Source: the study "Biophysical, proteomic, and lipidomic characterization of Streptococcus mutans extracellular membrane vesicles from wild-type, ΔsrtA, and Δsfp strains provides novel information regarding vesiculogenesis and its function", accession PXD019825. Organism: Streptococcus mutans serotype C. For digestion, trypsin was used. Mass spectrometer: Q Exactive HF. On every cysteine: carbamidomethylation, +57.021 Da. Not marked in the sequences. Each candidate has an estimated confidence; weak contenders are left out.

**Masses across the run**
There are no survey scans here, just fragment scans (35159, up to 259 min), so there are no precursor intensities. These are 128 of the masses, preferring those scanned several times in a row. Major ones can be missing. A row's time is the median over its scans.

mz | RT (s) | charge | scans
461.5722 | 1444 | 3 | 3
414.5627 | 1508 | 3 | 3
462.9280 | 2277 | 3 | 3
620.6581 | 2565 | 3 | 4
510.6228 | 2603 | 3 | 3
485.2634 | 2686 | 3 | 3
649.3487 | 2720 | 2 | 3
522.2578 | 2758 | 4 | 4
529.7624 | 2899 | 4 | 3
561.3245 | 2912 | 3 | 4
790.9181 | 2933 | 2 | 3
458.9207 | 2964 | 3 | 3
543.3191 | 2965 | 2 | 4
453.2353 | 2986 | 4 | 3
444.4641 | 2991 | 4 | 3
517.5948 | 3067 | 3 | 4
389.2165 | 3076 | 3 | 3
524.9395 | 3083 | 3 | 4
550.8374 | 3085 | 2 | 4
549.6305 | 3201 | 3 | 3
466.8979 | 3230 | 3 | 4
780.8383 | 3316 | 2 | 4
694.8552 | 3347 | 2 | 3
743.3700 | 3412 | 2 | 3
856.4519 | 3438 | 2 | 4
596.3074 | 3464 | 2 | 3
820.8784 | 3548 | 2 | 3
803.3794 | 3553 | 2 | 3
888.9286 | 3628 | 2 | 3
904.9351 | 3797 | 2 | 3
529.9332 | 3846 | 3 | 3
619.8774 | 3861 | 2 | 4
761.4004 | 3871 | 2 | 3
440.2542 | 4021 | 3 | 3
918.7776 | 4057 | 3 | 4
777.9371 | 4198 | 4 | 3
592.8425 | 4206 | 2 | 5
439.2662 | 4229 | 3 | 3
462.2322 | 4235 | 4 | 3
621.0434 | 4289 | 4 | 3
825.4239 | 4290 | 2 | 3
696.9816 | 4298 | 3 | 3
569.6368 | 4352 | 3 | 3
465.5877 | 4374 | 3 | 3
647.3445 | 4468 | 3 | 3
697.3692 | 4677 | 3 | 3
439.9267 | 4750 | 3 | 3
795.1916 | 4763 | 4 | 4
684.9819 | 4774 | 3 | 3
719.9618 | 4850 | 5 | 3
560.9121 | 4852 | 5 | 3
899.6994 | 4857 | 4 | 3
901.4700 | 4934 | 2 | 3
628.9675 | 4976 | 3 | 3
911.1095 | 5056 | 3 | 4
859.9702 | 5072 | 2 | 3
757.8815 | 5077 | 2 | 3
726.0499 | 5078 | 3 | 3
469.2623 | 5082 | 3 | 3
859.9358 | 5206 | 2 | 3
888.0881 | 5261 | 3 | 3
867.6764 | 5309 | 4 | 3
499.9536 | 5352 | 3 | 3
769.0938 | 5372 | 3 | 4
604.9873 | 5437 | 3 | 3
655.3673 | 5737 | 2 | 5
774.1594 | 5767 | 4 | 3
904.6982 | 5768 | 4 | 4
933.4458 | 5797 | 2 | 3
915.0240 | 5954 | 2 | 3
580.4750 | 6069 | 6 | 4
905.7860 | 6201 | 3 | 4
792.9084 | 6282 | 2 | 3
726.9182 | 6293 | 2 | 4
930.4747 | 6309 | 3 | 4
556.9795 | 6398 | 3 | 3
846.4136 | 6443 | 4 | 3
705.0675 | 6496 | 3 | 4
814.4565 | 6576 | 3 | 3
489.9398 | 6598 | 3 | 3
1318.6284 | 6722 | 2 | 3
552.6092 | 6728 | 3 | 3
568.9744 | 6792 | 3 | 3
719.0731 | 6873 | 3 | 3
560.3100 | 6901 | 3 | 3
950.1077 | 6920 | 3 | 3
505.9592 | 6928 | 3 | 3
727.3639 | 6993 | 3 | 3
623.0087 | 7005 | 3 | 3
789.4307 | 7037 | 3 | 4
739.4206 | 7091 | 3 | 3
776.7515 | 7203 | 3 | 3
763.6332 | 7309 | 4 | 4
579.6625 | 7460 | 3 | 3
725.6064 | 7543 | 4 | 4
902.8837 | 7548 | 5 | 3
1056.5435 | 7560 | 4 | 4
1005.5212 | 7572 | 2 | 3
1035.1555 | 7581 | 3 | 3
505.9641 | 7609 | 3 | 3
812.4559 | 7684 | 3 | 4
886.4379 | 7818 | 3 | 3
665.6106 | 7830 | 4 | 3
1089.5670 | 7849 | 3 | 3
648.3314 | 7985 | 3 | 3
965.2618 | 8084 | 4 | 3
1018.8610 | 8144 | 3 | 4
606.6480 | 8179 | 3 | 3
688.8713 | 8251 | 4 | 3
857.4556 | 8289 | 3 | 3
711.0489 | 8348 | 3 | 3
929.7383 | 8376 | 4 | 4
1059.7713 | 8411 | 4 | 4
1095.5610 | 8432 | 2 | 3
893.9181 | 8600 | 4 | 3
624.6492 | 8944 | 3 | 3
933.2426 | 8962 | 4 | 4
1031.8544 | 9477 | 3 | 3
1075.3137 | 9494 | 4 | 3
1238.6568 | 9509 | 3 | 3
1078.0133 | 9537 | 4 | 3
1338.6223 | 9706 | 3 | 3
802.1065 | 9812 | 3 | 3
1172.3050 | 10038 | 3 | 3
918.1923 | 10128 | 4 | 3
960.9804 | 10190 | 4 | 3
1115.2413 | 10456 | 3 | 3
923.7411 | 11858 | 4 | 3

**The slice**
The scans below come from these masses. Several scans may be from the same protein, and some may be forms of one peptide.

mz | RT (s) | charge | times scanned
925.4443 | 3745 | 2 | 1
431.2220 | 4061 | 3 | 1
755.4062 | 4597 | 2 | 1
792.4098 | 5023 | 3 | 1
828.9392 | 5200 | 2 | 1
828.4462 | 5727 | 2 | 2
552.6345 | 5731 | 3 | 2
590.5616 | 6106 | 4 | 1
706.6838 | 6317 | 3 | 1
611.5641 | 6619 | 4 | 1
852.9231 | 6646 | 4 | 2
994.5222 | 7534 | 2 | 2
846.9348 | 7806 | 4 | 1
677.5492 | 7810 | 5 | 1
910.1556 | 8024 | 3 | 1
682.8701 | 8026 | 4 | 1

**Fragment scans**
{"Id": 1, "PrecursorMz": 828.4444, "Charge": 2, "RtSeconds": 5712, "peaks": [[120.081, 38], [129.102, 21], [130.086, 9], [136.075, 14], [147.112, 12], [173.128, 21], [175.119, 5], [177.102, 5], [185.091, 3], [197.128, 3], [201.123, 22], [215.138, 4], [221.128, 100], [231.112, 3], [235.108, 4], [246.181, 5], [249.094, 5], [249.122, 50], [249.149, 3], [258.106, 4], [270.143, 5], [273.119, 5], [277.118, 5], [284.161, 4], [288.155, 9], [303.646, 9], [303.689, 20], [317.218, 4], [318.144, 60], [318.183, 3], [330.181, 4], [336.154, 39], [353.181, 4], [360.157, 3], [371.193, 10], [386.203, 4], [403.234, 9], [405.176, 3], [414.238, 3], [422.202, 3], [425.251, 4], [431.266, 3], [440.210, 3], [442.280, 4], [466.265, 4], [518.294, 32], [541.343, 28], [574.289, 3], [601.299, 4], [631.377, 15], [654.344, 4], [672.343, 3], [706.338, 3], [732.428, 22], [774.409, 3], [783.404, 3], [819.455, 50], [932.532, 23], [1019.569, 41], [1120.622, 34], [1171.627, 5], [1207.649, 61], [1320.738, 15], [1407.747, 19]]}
Peak annotations:
- 147.112: y1 +K
- 246.181: y2 +V
- 317.218: y3 +A
- 431.266: y4 +N
- 518.294: y5 +S
- 631.377: y6 +I
- 732.428: y7 +T
- 819.455: y8 +S
- 932.532: y9 +L
- 1019.569: y10 +S
- 1120.622: y11 +T
- 1207.649: y12 +S
- 1320.738: y13 +L
- 1407.747: y14 +S
- 249.122: b2 +TF
- 336.154: b3 +S
- 129.102: y1-H2O
- 130.086: y1-NH3
- 414.238: y4-NH3
- 231.112: b2-H2O
- 318.144: b3-H2O
- 706.338: b7-H2O
- 221.128: a2
- 173.128: internal SL-CO
- 197.128: internal TI-H2O
- 201.123: internal SL
- 215.138: internal TI
- 235.108: internal FS
- 270.143: internal SLS-H2O
- 273.119: internal SNA
- 288.155: internal SLS
- 386.203: internal ISNA
- 120.081: imm. F
Proposed peptides:
- TFSLSTSLSTISNAVK | almost certain, 99%

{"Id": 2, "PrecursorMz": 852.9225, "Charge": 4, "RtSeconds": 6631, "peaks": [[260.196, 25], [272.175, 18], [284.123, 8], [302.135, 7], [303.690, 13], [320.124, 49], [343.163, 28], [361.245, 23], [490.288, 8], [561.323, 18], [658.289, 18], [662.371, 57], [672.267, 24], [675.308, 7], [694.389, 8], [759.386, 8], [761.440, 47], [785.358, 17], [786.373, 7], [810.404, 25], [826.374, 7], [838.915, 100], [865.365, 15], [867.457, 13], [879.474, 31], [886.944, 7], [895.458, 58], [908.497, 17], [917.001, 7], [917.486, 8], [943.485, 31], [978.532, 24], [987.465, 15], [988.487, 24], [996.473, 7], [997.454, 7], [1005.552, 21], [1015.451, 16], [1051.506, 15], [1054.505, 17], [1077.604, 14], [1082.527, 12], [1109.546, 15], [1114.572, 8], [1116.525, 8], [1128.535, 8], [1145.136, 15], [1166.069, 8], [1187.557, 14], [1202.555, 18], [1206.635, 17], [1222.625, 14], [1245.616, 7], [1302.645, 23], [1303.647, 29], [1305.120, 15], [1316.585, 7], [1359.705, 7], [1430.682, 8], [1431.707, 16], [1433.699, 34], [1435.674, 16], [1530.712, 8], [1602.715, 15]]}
Peak annotations:
- 260.196: y2 +LK
- 361.245: y3 +T
- 490.288: y4 +E
- 561.323: y5 +A
- 662.371: y6 +T
- 761.440: y7 +V
- 908.497: y8 +F
- 1005.552: y9 +P
- 838.915: y16++
- 988.487: y18++ +WI
- 1082.527: y20++ +GM
- 1303.647: y24++
- 320.124: b3 +GFD
- 675.308: b7
- 1114.572: b11
- 1245.616: b12 +M
- 1302.645: b13 +G
- 1433.699: b14 +M
- 810.404: b15++ +W
- 895.458: b17++ +IG
- 1202.555: b23++
- 658.289: b7-NH3
- 786.373: b8-NH3
- 1602.715: b15-NH3
- 886.944: b17-NH3++
- 284.123: internal TAE-H2O
- 302.135: internal TAE
- 343.163: internal IGGD
Proposed peptides:
- GFDLGNAKPITMGMWIGGDRDGNPFVTAETLK | almost certain, 99%

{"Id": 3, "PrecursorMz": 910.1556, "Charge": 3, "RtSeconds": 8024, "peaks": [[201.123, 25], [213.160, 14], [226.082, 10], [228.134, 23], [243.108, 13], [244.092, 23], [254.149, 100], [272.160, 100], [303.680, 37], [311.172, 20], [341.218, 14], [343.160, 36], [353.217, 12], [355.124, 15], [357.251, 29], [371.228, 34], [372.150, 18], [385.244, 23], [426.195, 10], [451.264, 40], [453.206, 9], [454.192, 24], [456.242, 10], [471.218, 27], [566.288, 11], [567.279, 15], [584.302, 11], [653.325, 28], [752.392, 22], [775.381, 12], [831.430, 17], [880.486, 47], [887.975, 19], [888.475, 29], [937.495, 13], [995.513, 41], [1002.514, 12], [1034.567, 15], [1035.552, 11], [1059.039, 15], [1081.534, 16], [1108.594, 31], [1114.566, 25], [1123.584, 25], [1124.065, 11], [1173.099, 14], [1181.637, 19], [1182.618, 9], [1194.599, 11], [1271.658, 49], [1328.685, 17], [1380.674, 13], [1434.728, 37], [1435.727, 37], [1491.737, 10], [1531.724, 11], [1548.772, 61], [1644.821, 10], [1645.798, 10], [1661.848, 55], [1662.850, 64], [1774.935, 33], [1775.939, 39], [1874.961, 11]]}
Peak annotations:
- 451.264: y3 +LYR
- 566.288: y4 +D
- 653.325: y5 +S
- 752.392: y6 +V
- 880.486: y7 +K
- 995.513: y8 +D
- 1108.594: y9 +I
- 1271.658: y10 +Y
- 1434.728: y11 +Y
- 1548.772: y12 +N
- 1661.848: y13 +L
- 831.430: y13++
- 1774.935: y14 +I
- 887.975: y14++
- 937.495: y15++ +V
- 1059.039: y17++ +NE
- 201.123: b2 +IS
- 272.160: b3 +A
- 385.244: b4 +L
- 1644.821: y13-NH3
- 1114.566: y18-NH3++
- 254.149: b3-H2O
- 357.251: a4
- 213.160: internal LV
- 226.082: internal NE-H2O
- 228.134: internal VQ
- 243.108: internal QN
- 244.092: internal NE
- 341.218: internal LVQ
- 343.160: internal NEV
- 371.228: internal SALV
- 372.150: internal QNE
- 456.242: internal NEVI
- 471.218: internal VQNE
- 888.475: y14++ 13C
- 1435.727: y11 13C
- 1662.850: y13 13C
- 1775.939: y14 13C
Proposed peptides:
- ISALVQNEVILNYYIDKVSDLYR | almost certain, 99%

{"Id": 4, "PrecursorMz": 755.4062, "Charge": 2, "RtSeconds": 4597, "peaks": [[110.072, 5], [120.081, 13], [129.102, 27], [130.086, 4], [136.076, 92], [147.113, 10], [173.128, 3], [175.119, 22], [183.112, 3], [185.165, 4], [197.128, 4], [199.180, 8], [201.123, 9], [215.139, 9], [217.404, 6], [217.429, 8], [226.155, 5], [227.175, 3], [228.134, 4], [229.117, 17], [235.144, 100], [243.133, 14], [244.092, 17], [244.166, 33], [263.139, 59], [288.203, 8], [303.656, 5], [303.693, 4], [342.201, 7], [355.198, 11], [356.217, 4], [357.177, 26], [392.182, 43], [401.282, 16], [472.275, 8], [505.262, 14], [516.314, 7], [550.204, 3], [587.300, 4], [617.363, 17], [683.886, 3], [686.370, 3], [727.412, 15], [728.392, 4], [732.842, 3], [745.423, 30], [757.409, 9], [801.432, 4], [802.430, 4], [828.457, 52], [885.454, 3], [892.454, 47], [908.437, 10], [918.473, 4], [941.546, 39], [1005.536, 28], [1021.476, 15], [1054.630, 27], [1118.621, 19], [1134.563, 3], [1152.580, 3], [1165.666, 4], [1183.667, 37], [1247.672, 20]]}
Peak annotations:
- 175.119: y1 +R
- 288.203: y2 +I
- 401.282: y3 +I
- 516.314: y4 +D
- 617.363: y5 +T
- 745.423: y6 +Q
- 892.454: y7 +M[Oxidation]
- 1005.536: y8 +I
- 1118.621: y9 +L
- 1247.672: y10 +E
- 263.139: b2 +YV
- 392.182: b3 +E
- 505.262: b4 +L
- 727.412: y6-H2O
- 728.392: y6-NH3
- 828.457: y7-CH4SO
- 941.546: y8-CH4SO
- 1054.630: y9-CH4SO
- 1183.667: y10-CH4SO
- 235.144: a2
- 199.180: internal LI-CO
- 201.123: internal VE-CO
- 215.139: internal EL-CO
- 227.175: internal LI
- 229.117: internal VE
- 243.133: internal EL
- 342.201: internal VEL
- 356.217: internal ELI
- 136.076: imm. Y
Proposed peptides:
- YVELIM[Oxidation]QTDIIR | almost certain, 99%

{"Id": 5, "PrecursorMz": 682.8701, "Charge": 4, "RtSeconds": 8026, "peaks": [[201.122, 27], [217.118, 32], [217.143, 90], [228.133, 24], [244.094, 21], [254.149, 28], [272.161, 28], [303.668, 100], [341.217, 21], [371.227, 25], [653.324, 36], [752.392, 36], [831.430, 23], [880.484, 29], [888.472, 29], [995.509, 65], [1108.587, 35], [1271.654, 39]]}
Same neutral mass as scan 3, at another charge and at about the same time. The peaks in common include that scan's b3, y5, y6, y7, y8, y9, y10 and y13++.
Peak annotations:
- 653.324: y5
- 752.392: y6 +V
- 880.484: y7 +K
- 995.509: y8 +D
- 1108.587: y9 +I
- 1271.654: y10 +Y
- 831.430: y13++ +LNY
- 201.122: b2 +IS
- 272.161: b3 +A
- 254.149: b3-H2O
- 228.133: internal VQ
- 341.217: internal LVQ
- 371.227: internal SALV
Proposed peptides:
- ISALVQNEVILNYYIDKVSDLYR | highly likely, 90%

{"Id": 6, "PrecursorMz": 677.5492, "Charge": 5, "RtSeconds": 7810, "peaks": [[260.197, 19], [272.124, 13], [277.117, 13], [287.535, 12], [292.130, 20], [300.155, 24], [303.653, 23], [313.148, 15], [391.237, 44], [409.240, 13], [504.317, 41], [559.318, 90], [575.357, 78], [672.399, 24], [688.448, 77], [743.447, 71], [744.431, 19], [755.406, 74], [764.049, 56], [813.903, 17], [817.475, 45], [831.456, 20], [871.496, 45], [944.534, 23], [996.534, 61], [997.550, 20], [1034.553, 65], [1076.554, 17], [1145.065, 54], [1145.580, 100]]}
Peak annotations:
- 260.197: y2 +LK
- 391.237: y3 +M
- 504.317: y4 +I
- 575.357: y5 +A
- 688.448: y6 +L
- 817.475: y7 +E
- 409.240: y7++
- 813.903: y14++
- 300.155: b3 +DAL
- 1145.065: b21++
Proposed peptides:
- DALGEDVIKQHIISHTESISDMFELAIMLK | highly likely, 90%

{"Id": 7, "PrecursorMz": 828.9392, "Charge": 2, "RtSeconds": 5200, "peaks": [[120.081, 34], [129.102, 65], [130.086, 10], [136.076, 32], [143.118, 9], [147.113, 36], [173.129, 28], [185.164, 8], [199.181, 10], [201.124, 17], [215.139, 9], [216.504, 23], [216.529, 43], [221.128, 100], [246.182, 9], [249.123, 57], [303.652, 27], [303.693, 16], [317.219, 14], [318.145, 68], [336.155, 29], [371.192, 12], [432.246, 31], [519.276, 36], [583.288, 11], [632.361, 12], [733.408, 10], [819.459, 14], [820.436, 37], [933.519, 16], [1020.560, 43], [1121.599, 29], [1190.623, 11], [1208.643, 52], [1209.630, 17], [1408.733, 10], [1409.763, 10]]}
Against scan 1, this peptide measures about 0.99 Da heavier. The peaks in common include that scan's b2, b3, y1, y2 and y3. Moved by the same mass: scan 1's y4 to 432.246, y5 to 519.276, y6 to 632.361, y7 to 733.408, y8 to 820.436.
Peak annotations:
- 147.113: y1 +K
- 246.182: y2 +V
- 317.219: y3 +A
- 432.246: y4 +N[Deamidated]
- 519.276: y5 +S
- 632.361: y6 +I
- 733.408: y7 +T
- 820.436: y8 +S
- 933.519: y9 +L
- 1020.560: y10 +S
- 1121.599: y11 +T
- 1208.643: y12 +S
- 1408.733: y14 +SL
- 249.123: b2 +TF
- 336.155: b3 +S
- 129.102: y1-H2O
- 130.086: y1-NH3
- 1190.623: y12-H2O
- 318.145: b3-H2O
- 221.128: a2
- 173.129: internal SL-CO
- 201.124: internal SL
- 215.139: internal TI
- 120.081: imm. F
Proposed peptides:
- TFSLSTSLSTISN[Deamidated]AVK | almost certain, 99%

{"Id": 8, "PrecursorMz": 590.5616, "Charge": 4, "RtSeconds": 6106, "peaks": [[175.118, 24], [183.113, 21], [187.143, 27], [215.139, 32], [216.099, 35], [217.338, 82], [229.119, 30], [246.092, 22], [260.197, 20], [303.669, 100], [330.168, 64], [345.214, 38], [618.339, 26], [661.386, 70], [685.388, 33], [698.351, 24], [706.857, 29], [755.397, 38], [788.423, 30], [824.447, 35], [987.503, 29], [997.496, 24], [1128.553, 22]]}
Peak annotations:
- 260.197: y2 +IK
- 187.143: y3++ +L
- 661.386: y6 +NSS
- 824.447: y7 +Y
- 987.503: y8 +Y
- 685.388: b6
Proposed peptides:
- LKVTNEITNVMEYYNSSLIK | highly likely, 90%

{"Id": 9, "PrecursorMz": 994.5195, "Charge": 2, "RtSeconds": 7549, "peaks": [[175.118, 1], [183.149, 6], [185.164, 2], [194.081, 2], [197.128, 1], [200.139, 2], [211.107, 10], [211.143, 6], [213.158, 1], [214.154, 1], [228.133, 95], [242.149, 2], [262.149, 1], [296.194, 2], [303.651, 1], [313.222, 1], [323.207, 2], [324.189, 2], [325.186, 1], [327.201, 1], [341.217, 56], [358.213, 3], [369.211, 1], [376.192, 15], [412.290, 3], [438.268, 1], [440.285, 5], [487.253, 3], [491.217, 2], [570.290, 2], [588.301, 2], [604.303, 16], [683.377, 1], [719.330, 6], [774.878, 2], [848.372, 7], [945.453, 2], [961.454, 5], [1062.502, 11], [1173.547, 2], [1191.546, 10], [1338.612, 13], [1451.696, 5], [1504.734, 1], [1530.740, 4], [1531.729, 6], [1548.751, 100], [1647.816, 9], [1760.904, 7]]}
Peak annotations:
- 175.118: y1 +R
- 262.149: y2 +S
- 376.192: y3 +N
- 491.217: y4 +D
- 604.303: y5 +L
- 719.330: y6 +D
- 848.372: y7 +E
- 961.454: y8 +I
- 1062.502: y9 +T
- 1191.546: y10 +E
- 1338.612: y11 +F
- 1451.696: y12 +L
- 1548.751: y13 +P
- 774.878: y13++
- 1647.816: y14 +V
- 1760.904: y15 +I
- 228.133: b2 +VQ
- 341.217: b3 +I
- 440.285: b4 +V
- 1530.740: y13-H2O
- 1531.729: y13-NH3
- 211.107: b2-NH3
- 323.207: b3-H2O
- 324.189: b3-NH3
- 200.139: a2
- 313.222: a3
- 412.290: a4
- 183.149: internal PL-CO
- 185.164: internal IV-CO
- 197.128: internal VP
- 211.143: internal PL
- 213.158: internal IV
- 214.154: internal QI-CO
- 242.149: internal QI
- 358.213: internal PLF
- 438.268: internal QIVP
- 487.253: internal PLFE
- 588.301: internal PLFET
Proposed peptides:
- VQIVPLFETIEDLDNSR | almost certain, 99%

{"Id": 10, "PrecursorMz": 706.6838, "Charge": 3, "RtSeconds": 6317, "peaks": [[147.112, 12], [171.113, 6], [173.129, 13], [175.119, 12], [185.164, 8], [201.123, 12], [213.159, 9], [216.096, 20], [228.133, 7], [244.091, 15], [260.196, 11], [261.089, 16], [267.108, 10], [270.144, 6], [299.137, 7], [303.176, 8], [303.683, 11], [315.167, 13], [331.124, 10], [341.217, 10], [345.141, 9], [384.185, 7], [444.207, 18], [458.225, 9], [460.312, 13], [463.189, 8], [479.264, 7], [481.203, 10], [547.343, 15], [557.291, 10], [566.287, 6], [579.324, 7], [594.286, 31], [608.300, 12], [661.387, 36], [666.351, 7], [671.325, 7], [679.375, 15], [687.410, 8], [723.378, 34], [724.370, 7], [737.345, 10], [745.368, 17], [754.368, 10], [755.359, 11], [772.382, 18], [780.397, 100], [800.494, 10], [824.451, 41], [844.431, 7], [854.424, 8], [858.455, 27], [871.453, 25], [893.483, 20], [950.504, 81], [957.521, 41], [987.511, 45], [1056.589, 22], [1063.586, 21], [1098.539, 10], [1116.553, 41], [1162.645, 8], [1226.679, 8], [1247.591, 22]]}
Against scan 8, the neutral mass is about 241.19 Da lighter. Shared peaks include that scan's y2, y6, y7 and y8. Moved by the same mass: scan 8's b6 to 444.207 (b4 here).
Peak annotations:
- 147.112: y1 +K
- 260.196: y2 +I
- 460.312: y4 +SL
- 547.343: y5 +S
- 661.387: y6 +N
- 824.451: y7 +Y
- 987.511: y8 +Y
- 1116.553: y9 +E
- 1247.591: y10 +M
- 201.123: b2 +VT
- 315.167: b3 +N
- 444.207: b4 +E
- 557.291: b5 +I
- 772.382: b7 +TN
- 871.453: b8 +V
- 1098.539: y9-H2O
- 754.368: b7-H2O
- 755.359: b7-NH3
- 854.424: b8-NH3
- 173.129: a2
- 345.141: internal TNE
- 458.225: internal TNEI
Proposed peptides:
- VTNEITNVMEYYNSSLIK | almost certain, 99%
Looks chimeric with: IKSDSDVLVVIGIGGSYLGAR (3+), giving y1 175.119, y3 303.176, y5 579.324, y6 666.351, y7 723.378, b7 745.368, y8 780.397, b8 858.455, y9 893.483, y10 950.504, b9 957.521, b10 1056.589, y11 1063.586

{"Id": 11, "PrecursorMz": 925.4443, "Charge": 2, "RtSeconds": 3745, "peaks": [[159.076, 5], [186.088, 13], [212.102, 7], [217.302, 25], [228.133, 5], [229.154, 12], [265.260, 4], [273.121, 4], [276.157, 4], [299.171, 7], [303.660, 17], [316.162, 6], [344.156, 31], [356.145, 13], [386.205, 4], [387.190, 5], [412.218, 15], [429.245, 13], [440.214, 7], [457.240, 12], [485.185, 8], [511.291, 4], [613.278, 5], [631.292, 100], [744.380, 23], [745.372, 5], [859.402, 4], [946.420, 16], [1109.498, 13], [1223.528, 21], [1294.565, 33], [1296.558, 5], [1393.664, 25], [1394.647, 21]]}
Peak annotations:
- 276.157: y2 +EK
- 631.292: y5 +PEE
- 744.380: y6 +L
- 859.402: y7 +D
- 946.420: y8 +S
- 1109.498: y9 +Y
- 1223.528: y10 +N
- 1294.565: y11 +A
- 1393.664: y12 +V
- 159.076: b2 +AS
- 344.156: b4 +AN
- 457.240: b5 +I
- 387.190: y3-H2O
- 613.278: y5-H2O
- 212.102: b3-H2O
- 440.214: b5-NH3
- 316.162: a4
- 429.245: a5
- 186.088: internal AN
- 228.133: internal NI
- 273.121: internal SAN
- 299.171: internal ANI
- 356.145: internal PEE
- 386.205: internal SANI
- 485.185: internal PEEE
Proposed peptides:
- ASANIVANYSDLPEEEK | almost certain, 99%

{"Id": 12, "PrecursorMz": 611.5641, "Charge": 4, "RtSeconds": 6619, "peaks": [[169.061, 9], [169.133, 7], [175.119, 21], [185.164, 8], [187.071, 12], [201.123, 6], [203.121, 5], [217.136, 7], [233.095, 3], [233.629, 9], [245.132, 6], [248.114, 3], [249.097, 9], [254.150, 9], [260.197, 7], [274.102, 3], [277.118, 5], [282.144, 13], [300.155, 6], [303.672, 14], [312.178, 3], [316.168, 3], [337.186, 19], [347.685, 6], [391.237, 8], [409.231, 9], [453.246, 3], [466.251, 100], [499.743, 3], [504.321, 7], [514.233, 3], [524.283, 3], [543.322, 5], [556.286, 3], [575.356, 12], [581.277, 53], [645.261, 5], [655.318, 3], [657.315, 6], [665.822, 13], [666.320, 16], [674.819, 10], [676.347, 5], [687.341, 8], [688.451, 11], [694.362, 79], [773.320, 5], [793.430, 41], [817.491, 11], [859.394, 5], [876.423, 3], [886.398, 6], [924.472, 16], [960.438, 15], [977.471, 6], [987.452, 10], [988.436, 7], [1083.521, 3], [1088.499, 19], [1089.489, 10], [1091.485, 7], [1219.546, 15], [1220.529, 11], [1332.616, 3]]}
Relative to scan 6, the neutral mass is about 940.48 Da lighter. Recurring here: scan 6's y2, y3, y4, y5, y6 and y7. Moved by the same mass, divided by the ion's charge: scan 6's b21++ to 674.819 (b12++ here).
Peak annotations:
- 260.197: y2 +LK
- 391.237: y3 +M
- 504.321: y4 +I
- 575.356: y5 +A
- 688.451: y6 +L
- 817.491: y7 +E
- 316.168: b8+++
- 674.819: b12++
- 248.114: b2-H2O
- 249.097: b2-NH3
- 665.822: b12-H2O++
- 666.320: b12-NH3++
- 1083.521: b19-H2O++
Proposed peptides:
- QHIISHTESISDMFELAIMLK | highly likely, 90%
Looks chimeric with: EGLMTTIHAYTGDQMVLDGPHR (4+), giving y1 175.119, b2 187.071, b3 300.155, y2 312.178, y3 409.231, y4 466.251, y5 581.277, y6 694.362, y7 793.430, y8 924.472

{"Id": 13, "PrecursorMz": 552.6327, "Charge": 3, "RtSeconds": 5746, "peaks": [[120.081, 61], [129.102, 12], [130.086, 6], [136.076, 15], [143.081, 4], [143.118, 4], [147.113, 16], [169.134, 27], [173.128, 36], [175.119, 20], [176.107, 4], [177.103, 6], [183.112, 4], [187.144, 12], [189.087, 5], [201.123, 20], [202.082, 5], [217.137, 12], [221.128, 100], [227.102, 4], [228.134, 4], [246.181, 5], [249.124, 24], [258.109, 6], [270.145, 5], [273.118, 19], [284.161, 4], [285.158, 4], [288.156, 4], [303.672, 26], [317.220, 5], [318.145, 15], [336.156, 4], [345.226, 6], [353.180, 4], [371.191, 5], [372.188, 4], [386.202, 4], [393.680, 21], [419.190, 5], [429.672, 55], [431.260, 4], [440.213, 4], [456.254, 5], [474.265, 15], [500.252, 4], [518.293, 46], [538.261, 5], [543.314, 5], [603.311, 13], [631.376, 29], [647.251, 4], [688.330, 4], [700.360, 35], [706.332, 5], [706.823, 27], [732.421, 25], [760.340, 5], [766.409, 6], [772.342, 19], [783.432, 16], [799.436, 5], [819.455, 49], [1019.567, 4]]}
Same neutral mass as scan 1, in a different charge state. Shared peaks include that scan's y2, y3, y4, y5, y6, y7, y8 and y10.
Peak annotations:
- 147.113: y1 +K
- 246.181: y2 +V
- 317.220: y3 +A
- 431.260: y4 +N
- 518.293: y5 +S
- 631.376: y6 +I
- 732.421: y7 +T
- 819.455: y8 +S
- 1019.567: y10 +SL
- 249.124: b2 +TF
- 336.156: b3 +S
- 129.102: y1-H2O
- 130.086: y1-NH3
- 318.145: b3-H2O
- 706.332: b7-H2O
- 221.128: a2
- 173.128: internal SL-CO
- 183.112: internal SL-H2O
- 189.087: internal ST
- 201.123: internal SL
- 202.082: internal SN
- 270.145: internal SLS-H2O
- 273.118: internal SNA
- 285.158: internal NAV
- 288.156: internal SLS
- 372.188: internal SNAV
- 386.202: internal ISNA
- 120.081: imm. F
Proposed peptides:
- TFSLSTSLSTISNAVK | almost certain, 99%

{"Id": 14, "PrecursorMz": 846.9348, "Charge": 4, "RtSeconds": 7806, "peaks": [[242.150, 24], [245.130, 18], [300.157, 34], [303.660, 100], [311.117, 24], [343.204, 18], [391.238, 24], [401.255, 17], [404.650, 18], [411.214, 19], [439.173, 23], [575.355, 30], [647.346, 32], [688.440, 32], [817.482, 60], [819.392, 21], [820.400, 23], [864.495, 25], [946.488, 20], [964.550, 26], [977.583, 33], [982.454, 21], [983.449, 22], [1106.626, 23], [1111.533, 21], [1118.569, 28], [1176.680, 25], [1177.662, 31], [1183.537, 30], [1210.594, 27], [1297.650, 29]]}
Peak annotations:
- 391.238: y3 +MLK
- 575.355: y5 +AI
- 688.440: y6 +L
- 817.482: y7 +E
- 964.550: y8 +F
- 1297.650: y11 +SDM
- 300.157: b3 +DAL
- 1210.594: b22++
- 242.150: internal ALG
Proposed peptides:
- DALGEDVIKQHIISHTESISDMFELAIMLK with an M+1 precursor | about even, 60%

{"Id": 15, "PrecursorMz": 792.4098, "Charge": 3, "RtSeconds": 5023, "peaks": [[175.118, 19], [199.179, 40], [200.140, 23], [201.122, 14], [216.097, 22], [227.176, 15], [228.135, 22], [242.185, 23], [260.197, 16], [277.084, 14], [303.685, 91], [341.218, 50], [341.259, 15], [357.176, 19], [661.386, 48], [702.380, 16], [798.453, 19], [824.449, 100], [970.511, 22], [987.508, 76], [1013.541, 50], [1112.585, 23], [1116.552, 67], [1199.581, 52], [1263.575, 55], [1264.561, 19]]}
Compared with scan 8, the neutral mass is about 15.99 Da heavier. The peaks in common include scan 8's y2, y6, y7 and y8.
Peak annotations:
- 260.197: y2 +IK
- 661.386: y6
- 824.449: y7 +Y
- 987.508: y8 +Y
- 1116.552: y9 +E
- 1263.575: y10 +M[Oxidation]
- 242.185: b2 +LK
- 341.259: b3 +V
- 199.179: internal LI-CO
- 201.122: internal VT
- 216.097: internal TN
- 227.176: internal LI
- 277.084: internal M[Oxidation]E
- 357.176: internal NEI
Proposed peptides:
- LKVTNEITNVM[Oxidation]EYYNSSLIK | highly likely, 90%

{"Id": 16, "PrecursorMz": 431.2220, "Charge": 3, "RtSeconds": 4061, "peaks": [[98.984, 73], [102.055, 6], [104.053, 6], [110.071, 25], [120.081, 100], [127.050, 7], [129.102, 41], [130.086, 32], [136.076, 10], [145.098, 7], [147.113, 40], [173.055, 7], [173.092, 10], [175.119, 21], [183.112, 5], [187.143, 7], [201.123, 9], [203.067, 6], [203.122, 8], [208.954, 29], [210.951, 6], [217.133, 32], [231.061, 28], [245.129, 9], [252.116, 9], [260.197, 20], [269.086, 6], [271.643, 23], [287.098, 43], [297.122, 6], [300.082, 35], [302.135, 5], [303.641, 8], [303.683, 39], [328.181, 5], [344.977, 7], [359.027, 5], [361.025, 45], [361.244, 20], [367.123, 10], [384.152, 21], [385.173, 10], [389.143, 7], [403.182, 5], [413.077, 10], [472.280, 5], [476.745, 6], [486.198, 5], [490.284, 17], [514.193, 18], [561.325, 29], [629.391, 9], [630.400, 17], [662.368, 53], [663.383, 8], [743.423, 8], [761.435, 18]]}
Relative to scan 2, the neutral mass is about 2117.02 Da lighter. Shared peaks include scan 2's y2, y3, y4, y5, y6 and y7.
Peak annotations:
- 147.113: y1 +K
- 260.197: y2 +L
- 361.244: y3 +T
- 490.284: y4 +E
- 561.325: y5 +A
- 662.368: y6 +T
- 761.435: y7 +V
- 173.055: b2 +DG
- 287.098: b3 +N
- 384.152: b4 +P
- 129.102: y1-H2O
- 130.086: y1-NH3
- 472.280: y4-H2O
- 743.423: y7-H2O
- 269.086: b3-H2O
- 367.123: b4-NH3
- 514.193: b5-NH3
- 145.098: internal TA-CO
- 173.092: internal TA
- 183.112: internal VT-H2O
- 201.123: internal VT
- 217.133: internal PF-CO
- 245.129: internal PF
- 302.135: internal TAE
- 403.182: internal TAET
- 102.055: imm. E
- 120.081: imm. F
Proposed peptides:
- DGNPFVTAETLK | almost certain, 99%

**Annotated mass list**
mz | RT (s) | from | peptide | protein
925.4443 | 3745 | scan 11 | ASANIVANYSDLPEEEK | ppc
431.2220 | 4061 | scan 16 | DGNPFVTAETLK | ppc
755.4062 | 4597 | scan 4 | YVELIM[Oxidation]QTDIIR | ppc
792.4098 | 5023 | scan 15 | LKVTNEITNVM[Oxidation]EYYNSSLIK | ppc
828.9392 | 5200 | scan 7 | TFSLSTSLSTISN[Deamidated]AVK | ppc
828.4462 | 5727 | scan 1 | TFSLSTSLSTISNAVK | ppc
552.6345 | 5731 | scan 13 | TFSLSTSLSTISNAVK | ppc
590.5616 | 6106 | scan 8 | LKVTNEITNVMEYYNSSLIK | ppc
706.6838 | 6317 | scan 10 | VTNEITNVMEYYNSSLIK | ppc
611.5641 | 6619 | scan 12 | QHIISHTESISDMFELAIMLK | ppc
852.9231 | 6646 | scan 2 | GFDLGNAKPITMGMWIGGDRDGNPFVTAETLK | ppc
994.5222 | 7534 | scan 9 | VQIVPLFETIEDLDNSR | ppc
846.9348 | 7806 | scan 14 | DALGEDVIKQHIISHTESISDMFELAIMLK with an M+1 precursor (uncertain) | ppc, if the peptide is right
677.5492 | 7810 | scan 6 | DALGEDVIKQHIISHTESISDMFELAIMLK | ppc
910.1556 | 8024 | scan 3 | ISALVQNEVILNYYIDKVSDLYR | ppc
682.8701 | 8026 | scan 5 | ISALVQNEVILNYYIDKVSDLYR | ppc

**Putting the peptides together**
- Scans 1, 2, 3, 4, 5, 6, 7, 8, 9, 10, 11, 12, 13, 15 and 16: 11 peptides of Phosphoenolpyruvate carboxylase (ppc, Q8DV10). These scans cover residues 181-192, 196-215, 232-302, 422-438, 479-508 and 520-536 of its 907 residues. Scan 14 may belong here too.